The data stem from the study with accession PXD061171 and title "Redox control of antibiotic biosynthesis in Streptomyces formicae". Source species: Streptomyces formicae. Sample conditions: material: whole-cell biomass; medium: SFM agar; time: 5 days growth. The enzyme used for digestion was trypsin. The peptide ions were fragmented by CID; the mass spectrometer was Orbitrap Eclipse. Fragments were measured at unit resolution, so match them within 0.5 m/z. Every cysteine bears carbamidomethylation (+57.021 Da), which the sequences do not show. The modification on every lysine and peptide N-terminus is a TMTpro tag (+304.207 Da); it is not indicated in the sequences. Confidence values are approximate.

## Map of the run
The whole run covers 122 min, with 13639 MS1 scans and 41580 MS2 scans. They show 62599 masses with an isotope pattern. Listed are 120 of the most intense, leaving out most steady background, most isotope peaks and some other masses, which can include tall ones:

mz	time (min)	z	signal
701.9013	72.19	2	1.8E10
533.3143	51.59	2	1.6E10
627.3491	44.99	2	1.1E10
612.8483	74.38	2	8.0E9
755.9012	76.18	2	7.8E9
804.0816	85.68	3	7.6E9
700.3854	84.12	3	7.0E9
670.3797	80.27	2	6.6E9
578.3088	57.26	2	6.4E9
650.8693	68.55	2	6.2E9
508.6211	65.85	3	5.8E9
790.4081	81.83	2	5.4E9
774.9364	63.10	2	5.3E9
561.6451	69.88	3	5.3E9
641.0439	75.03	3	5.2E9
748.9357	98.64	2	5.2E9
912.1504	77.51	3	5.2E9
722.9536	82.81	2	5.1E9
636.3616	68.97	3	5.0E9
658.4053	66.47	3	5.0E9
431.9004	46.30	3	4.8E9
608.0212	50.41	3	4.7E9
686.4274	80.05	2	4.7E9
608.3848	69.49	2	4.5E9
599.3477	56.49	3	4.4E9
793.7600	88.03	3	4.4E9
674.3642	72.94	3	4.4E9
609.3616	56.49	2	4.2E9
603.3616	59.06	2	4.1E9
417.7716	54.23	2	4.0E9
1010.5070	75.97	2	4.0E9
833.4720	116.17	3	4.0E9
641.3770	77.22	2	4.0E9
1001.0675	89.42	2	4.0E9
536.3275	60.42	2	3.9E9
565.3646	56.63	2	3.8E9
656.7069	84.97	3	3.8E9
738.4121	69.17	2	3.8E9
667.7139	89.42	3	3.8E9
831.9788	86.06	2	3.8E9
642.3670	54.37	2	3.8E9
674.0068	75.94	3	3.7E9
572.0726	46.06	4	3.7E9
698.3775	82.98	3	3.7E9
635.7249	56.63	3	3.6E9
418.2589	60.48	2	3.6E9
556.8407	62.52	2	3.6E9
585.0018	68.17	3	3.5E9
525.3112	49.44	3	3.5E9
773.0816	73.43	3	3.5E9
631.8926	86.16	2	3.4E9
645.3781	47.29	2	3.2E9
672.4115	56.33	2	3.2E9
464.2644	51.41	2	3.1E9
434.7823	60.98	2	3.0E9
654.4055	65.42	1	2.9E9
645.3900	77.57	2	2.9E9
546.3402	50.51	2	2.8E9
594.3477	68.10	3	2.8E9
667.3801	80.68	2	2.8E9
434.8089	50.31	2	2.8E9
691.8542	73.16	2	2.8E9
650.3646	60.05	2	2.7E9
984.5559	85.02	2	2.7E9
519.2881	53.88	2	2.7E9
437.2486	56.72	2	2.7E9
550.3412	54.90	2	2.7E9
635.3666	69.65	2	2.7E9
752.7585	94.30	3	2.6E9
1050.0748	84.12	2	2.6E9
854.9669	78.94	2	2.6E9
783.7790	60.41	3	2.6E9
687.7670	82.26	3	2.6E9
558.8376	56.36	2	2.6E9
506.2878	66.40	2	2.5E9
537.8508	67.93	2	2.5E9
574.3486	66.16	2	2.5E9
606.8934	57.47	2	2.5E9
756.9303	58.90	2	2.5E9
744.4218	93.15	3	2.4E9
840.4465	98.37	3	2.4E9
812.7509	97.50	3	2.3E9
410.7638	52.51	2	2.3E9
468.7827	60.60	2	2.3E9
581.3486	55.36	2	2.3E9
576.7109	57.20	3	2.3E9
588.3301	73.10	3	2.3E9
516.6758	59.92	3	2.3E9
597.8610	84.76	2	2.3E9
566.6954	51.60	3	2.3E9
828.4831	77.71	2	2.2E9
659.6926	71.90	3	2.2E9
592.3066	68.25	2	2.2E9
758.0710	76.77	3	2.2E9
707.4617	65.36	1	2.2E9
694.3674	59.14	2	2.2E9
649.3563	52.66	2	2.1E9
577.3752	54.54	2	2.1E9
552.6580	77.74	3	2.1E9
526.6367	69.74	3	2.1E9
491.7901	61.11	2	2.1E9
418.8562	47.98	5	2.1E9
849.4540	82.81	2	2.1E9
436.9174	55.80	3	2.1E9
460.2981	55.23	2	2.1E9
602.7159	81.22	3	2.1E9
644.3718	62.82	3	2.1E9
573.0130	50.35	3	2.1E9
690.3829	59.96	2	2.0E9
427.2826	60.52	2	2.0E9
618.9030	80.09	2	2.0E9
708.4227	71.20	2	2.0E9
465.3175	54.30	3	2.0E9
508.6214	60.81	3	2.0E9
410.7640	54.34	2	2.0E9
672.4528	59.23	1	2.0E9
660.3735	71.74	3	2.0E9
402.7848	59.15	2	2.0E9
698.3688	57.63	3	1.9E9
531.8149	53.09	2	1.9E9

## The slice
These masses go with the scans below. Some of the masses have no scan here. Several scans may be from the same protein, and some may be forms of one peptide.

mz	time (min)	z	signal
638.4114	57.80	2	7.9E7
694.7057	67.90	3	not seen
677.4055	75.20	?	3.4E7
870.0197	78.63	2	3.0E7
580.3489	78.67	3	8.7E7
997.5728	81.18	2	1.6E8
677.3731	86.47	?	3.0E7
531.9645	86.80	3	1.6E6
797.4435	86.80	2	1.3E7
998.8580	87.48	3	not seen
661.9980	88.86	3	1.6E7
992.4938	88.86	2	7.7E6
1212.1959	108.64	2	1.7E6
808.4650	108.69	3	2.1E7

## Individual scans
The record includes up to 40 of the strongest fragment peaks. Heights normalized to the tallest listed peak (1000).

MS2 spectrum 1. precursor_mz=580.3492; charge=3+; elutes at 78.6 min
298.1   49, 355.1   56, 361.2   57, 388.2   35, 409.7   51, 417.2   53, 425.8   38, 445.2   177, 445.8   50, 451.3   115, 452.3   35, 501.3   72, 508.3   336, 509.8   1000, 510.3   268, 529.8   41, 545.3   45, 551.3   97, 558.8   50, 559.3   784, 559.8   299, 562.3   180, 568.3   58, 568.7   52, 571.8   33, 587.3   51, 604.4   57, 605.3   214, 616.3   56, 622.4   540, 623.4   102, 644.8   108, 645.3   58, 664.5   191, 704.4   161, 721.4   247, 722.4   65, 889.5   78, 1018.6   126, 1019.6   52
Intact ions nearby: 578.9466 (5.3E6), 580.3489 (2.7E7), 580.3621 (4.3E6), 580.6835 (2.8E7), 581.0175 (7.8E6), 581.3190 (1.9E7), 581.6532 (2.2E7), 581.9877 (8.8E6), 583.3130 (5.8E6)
Fragment assignments:
451.3 → y1+ +K
508.3 → y2+ +G
622.4 → y3+ +N
425.8 → y5++ +EV
551.3 → b2+ +FV
664.5 → b3+ +L
409.7 → b5++ +GP
889.5 → b6+ +A
445.2 → b6++
559.3 → b8++ +EV
616.3 → b9++ +N
604.4 → y3-H2O+
605.3 → y3-NH3+
704.4 → y4-NH3+
509.8 → y7++ or b7++
644.8 → b10++ or y10++
721.4 → y4+ or b4+
1018.6 → y7+ or b7+
623.4 → y3+ 13C
Suggested sequence: FVLGPAEVNGK (confidence 0.99)
From: Protein translocase subunit SecD (secD, A0A291Q484)

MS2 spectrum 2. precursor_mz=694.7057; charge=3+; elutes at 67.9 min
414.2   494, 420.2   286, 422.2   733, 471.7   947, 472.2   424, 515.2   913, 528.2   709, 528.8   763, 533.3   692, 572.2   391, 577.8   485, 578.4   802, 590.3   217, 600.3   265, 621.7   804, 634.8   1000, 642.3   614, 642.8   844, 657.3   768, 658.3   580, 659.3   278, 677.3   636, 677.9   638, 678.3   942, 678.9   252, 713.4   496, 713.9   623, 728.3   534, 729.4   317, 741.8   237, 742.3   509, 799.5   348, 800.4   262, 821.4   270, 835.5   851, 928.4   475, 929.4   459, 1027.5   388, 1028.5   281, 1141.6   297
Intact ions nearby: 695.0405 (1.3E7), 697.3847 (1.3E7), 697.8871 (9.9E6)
Fragment assignments:
414.2 → y4+
600.3 → y5+ +W
657.3 → y6+ +G
728.3 → y7+ +A
799.5 → y8+ +A
928.4 → y9+ +E
1027.5 → y10+ +V
422.2 → b6++
471.7 → b7++ +V
528.2 → b8++ +L
577.8 → b9++ +V
642.8 → b10++ +E
678.3 → b11++ +A
713.9 → b12++ +A
742.3 → b13++ +G
729.4 → y7+ 13C
1028.5 → y10+ 13C
Suggested sequence: SGEAHGVLVEAAGWPAAR (confidence 0.99)
From: UL36 very large tegument protein (KY5_6700, A0A291QJH9)

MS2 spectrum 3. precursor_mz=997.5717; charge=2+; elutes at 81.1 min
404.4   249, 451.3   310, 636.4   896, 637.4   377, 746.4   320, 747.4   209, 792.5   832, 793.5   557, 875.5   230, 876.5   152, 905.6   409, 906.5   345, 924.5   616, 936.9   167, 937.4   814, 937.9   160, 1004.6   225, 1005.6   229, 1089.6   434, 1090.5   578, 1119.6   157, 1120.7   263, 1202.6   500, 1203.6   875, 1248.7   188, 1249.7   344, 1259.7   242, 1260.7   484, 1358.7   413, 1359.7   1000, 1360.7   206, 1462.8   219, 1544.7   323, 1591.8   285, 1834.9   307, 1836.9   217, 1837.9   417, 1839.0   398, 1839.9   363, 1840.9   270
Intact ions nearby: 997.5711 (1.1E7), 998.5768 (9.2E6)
Fragment assignments:
451.3 → y1+ +K
636.4 → y3+ +GQ
792.5 → y5+ +GV
905.6 → y6+ +L
1004.6 → y7+ +V
1119.6 → y8+ +D
1248.7 → y9+ +E
404.4 → b1+ +V
746.4 → b4+ +ENV
875.5 → b5+ +E
1089.6 → b7+ +DV
1202.6 → b8+ +L
1259.7 → b9+ +G
1358.7 → b10+ +V
637.4 → y3+ 13C
876.5 → b5+ 13C
Suggested sequence: VENVEDVLGVGQK (confidence 0.99)
From: Polyribonucleotide nucleotidyltransferase (pnp, A0A291QHG1)

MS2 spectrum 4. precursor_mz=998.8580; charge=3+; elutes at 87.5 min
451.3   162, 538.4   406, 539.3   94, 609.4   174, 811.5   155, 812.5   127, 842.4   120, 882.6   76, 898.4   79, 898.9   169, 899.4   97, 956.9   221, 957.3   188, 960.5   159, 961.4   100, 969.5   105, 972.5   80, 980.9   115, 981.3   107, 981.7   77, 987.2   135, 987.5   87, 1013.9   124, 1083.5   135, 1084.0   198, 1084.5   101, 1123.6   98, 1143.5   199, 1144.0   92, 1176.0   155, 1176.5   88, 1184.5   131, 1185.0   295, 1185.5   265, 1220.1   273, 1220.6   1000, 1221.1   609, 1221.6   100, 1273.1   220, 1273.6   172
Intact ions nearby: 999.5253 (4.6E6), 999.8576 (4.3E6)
Fragment assignments:
451.3 → y1+ +K
538.4 → y2+ +S
609.4 → y3+ +A
811.5 → y5+ +TT
882.6 → y6+ +A
969.5 → y7+ +S
960.5 → b8+
1123.6 → b9+ +Y
956.9 → b16++
1013.9 → b17++ +L
898.4 → b15-H2O++
1083.5 → b19-H2O++
1220.6 → b22-H2O++
539.3 → y2+ 13C
961.4 → b8+ 13C
Suggested sequence: QAAGSAVAYLDDDTMVLSATTASK (confidence 0.90)
From: Polyribonucleotide nucleotidyltransferase (pnp, A0A291QHG1)

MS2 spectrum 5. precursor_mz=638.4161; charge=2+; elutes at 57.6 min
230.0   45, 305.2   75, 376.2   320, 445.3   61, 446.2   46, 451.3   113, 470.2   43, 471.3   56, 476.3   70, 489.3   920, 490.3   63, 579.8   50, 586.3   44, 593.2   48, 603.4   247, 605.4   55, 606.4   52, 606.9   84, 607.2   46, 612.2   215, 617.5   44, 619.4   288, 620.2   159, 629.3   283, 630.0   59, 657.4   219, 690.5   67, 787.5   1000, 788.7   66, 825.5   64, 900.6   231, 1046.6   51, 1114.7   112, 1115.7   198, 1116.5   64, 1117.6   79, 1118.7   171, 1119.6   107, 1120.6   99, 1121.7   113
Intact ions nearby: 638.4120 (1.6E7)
Fragment assignments:
451.3 → y1+ +K
619.4 → y3+ +PA
690.5 → y4+ +A
787.5 → y5+ +P
900.6 → y6+ +L
376.2 → b1+ +A
489.3 → b2+ +L
586.3 → b3+ +P
657.4 → b4+ +A
825.5 → b6+ +PA
471.3 → b2-H2O+
629.3 → parent-H2O++
490.3 → b2+ 13C
788.7 → y5+ 13C
Suggested sequence: ALPAPAK (confidence 0.98)
From: Erythromycin esterase (KY5_1554, A0A291Q4P6)

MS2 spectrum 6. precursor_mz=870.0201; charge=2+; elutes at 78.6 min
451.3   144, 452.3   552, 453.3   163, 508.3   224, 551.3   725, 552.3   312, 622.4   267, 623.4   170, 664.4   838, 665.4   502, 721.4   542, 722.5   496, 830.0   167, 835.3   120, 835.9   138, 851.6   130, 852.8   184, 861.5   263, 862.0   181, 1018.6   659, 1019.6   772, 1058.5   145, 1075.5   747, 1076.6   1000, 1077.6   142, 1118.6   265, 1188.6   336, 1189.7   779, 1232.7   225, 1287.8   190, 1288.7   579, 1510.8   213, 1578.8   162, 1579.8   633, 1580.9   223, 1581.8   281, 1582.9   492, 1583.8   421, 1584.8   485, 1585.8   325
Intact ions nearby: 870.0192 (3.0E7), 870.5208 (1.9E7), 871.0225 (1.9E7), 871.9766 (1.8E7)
Same neutral mass as scan 1, in a different charge state and at about the same time. The peaks in common include that scan's b2+, b3+, y1+, y2+ and y3+.
Fragment assignments:
451.3 → y1+ +K
508.3 → y2+ +G
622.4 → y3+ +N
1018.6 → y7+
1075.5 → y8+ +G
1188.6 → y9+ +L
1287.8 → y10+ +V
452.3 → b1+ +F
551.3 → b2+ +V
664.4 → b3+ +L
1288.7 → b10+
1058.5 → y8-NH3+
721.4 → y4+ or b4+
862.0 → parent-NH3++
453.3 → b1+ 13C
552.3 → b2+ 13C
Suggested sequence: FVLGPAEVNGK (confidence 0.99)
From: Protein translocase subunit SecD (secD, A0A291Q484)

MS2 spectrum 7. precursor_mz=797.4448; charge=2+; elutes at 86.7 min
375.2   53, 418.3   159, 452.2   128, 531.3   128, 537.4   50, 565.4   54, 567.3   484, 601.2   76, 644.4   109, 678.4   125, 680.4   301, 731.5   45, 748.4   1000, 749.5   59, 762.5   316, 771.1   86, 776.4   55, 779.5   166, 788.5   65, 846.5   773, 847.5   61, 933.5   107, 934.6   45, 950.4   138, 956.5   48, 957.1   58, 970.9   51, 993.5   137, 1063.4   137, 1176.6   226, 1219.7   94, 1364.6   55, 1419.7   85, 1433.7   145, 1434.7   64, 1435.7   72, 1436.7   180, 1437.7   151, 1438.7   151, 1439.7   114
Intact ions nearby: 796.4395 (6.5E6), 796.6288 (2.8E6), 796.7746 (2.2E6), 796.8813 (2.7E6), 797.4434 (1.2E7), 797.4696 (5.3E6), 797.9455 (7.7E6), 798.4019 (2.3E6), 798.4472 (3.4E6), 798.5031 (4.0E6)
Fragment assignments:
375.2 → y3+ +AER
601.2 → y5+ +PE
748.4 → y6+ +F
950.4 → y8+ +SD
1063.4 → y9+ +L
1176.6 → y10+ +L
418.3 → b1+ +L
531.3 → b2+ +L
644.4 → b3+ +L
731.5 → b4+ +S
846.5 → b5+ +D
993.5 → b6+ +F
1219.7 → b8+ +PE
1419.7 → b10+ +AE
933.5 → y8-NH3+
788.5 → parent-H2O++
749.5 → y6+ 13C
847.5 → b5+ 13C
934.6 → y8-NH3+ 13C
Suggested sequence: LLLSDFPEAER (confidence 0.99)
From: Glycerol operon regulatory protein (KY5_5129, A0A291QF53)

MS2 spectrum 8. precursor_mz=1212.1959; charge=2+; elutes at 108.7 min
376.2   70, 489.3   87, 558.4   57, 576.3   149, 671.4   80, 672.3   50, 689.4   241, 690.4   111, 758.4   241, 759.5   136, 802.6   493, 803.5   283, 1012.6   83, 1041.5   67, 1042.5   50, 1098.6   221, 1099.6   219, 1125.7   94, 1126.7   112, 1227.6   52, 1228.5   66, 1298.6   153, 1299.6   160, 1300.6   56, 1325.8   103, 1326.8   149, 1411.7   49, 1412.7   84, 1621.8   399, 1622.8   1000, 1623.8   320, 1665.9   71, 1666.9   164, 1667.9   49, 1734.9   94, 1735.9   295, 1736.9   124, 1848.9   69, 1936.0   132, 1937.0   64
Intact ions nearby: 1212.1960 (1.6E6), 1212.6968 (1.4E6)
Fragment assignments:
758.4 → y7+
1041.5 → y10+ +PAD
1098.6 → y11+ +G
1227.6 → y12+ +E
1298.6 → y13+ +A
1411.7 → y14+ +L
1621.8 → y16+ +PL
1734.9 → y17+ +L
376.2 → b1+ +A
489.3 → b2+ +L
576.3 → b3+ +S
689.4 → b4+ +I
802.6 → b5+ +L
1012.6 → b7+ +PL
1125.7 → b8+ +L
1325.8 → b10+ +AE
1665.9 → b14+
558.4 → b3-H2O+
671.4 → b4-H2O+
690.4 → b4+ 13C
759.5 → y7+ 13C
803.5 → b5+ 13C
1042.5 → y10+ 13C
Suggested sequence: ALSILPLLAEGPADLGQVADR (confidence 0.99)
From: Glycerol operon regulatory protein (KY5_5129, A0A291QF53)

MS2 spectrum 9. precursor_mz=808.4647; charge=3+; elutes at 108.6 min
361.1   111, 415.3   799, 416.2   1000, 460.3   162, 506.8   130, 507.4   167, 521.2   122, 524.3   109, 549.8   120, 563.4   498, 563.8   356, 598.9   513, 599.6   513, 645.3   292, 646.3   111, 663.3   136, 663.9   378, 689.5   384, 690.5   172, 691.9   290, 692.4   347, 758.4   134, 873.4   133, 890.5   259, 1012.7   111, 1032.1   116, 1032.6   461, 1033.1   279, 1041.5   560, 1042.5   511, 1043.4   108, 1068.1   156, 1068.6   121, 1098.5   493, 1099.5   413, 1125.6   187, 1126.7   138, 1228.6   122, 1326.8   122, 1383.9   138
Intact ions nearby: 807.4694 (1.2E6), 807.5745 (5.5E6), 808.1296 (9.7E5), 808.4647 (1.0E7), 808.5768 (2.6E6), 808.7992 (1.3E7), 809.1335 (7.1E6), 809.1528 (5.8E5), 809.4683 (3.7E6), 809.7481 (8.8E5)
Same neutral mass as scan 8, at another charge and at about the same time. Recurring here: that scan's b4+, b7+, y7+, y10+ and y11+.
Fragment assignments:
361.1 → y3+ +ADR
460.3 → y4+ +V
645.3 → y6+ +GQ
758.4 → y7+ +L
873.4 → y8+ +D
1041.5 → y10+ +PA
521.2 → y10++
1098.5 → y11+ +G
549.8 → y11++
689.5 → b4+
1012.7 → b7+ +LPL
506.8 → b7++
563.4 → b8++ +L
598.9 → b9++ +A
663.3 → b10++ +E
692.4 → b11++ +G
890.5 → b15++
1032.6 → b18++ +GQV
1068.1 → b19++ +A
1125.6 → b8+ or b20++
646.3 → y6+ 13C
690.5 → b4+ 13C
1099.5 → y11+ 13C
Suggested sequence: ALSILPLLAEGPADLGQVADR (confidence 0.99)
From: Glycerol operon regulatory protein (KY5_5129, A0A291QF53)

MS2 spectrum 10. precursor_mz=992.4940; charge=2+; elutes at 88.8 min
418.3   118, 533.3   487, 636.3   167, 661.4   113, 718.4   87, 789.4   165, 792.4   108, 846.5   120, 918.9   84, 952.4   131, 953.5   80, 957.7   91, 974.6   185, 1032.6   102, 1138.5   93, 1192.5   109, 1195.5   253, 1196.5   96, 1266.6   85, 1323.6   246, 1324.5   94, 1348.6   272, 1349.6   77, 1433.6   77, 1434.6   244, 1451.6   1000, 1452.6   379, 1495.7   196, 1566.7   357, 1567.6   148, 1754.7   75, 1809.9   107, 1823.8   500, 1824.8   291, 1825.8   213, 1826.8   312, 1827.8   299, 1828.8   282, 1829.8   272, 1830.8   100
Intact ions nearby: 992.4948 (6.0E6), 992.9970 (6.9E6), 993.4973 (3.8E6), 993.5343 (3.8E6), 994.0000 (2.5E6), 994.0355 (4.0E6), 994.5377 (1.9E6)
Fragment assignments:
636.3 → y4+
792.4 → y6+ +GV
952.4 → y7+ +C
1138.5 → y8+ +W
1195.5 → y9+ +G
1266.6 → y10+ +A
1323.6 → y11+ +G
1451.6 → y12+ +Q
1566.7 → y13+ +D
418.3 → b1+ +L
533.3 → b2+ +D
661.4 → b3+ +Q
718.4 → b4+ +G
789.4 → b5+ +A
846.5 → b6+ +G
1032.6 → b7+ +W
1192.5 → b8+ +C
1348.6 → b10+ +GV
1495.7 → b11+ +F
1809.9 → b13+ +WQ
1433.6 → y12-H2O+
1434.6 → y12-NH3+
953.5 → y7+ 13C
1196.5 → y9+ 13C
1324.5 → y11+ 13C
1349.6 → b10+ 13C
1452.6 → y12+ 13C
1567.6 → y13+ 13C
Suggested sequence: LDQGAGWCGVFWQR (confidence 0.99)
From: UL36 very large tegument protein (KY5_6700, A0A291QJH9)

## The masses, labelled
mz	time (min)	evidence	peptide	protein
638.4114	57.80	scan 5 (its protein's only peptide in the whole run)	ALPAPAK	Erythromycin esterase (A0A291Q4P6) (rests on one peptide)
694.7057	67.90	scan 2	SGEAHGVLVEAAGWPAAR	UL36 very large tegument protein (A0A291QJH9)
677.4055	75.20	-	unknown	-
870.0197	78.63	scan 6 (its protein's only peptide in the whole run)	FVLGPAEVNGK	secD (rests on one peptide)
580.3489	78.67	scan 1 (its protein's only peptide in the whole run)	FVLGPAEVNGK	secD (rests on one peptide)
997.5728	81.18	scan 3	VENVEDVLGVGQK	pnp
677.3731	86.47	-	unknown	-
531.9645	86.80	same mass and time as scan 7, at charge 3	LLLSDFPEAER	Glycerol operon regulatory protein (A0A291QF53)
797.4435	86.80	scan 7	LLLSDFPEAER	Glycerol operon regulatory protein (A0A291QF53)
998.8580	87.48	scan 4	QAAGSAVAYLDDDTMVLSATTASK	pnp
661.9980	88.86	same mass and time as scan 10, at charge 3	LDQGAGWCGVFWQR	UL36 very large tegument protein (A0A291QJH9)
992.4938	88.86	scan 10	LDQGAGWCGVFWQR	UL36 very large tegument protein (A0A291QJH9)
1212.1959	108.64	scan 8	ALSILPLLAEGPADLGQVADR	Glycerol operon regulatory protein (A0A291QF53)
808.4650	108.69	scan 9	ALSILPLLAEGPADLGQVADR	Glycerol operon regulatory protein (A0A291QF53)

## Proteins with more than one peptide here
- Scans 2 and 10: 2 peptides of UL36 very large tegument protein (KY5_6700, A0A291QJH9). These scans cover residues 8-21 and 356-373 of its 509 residues.
- Scans 3 and 4: 2 peptides of Polyribonucleotide nucleotidyltransferase (pnp, A0A291QHG1). These scans cover residues 32-55 and 692-704 of its 738 residues.
- Scans 7, 8 and 9: 2 peptides of Glycerol operon regulatory protein (KY5_5129, A0A291QF53). These scans cover residues 8-28 and 137-147 of its 254 residues.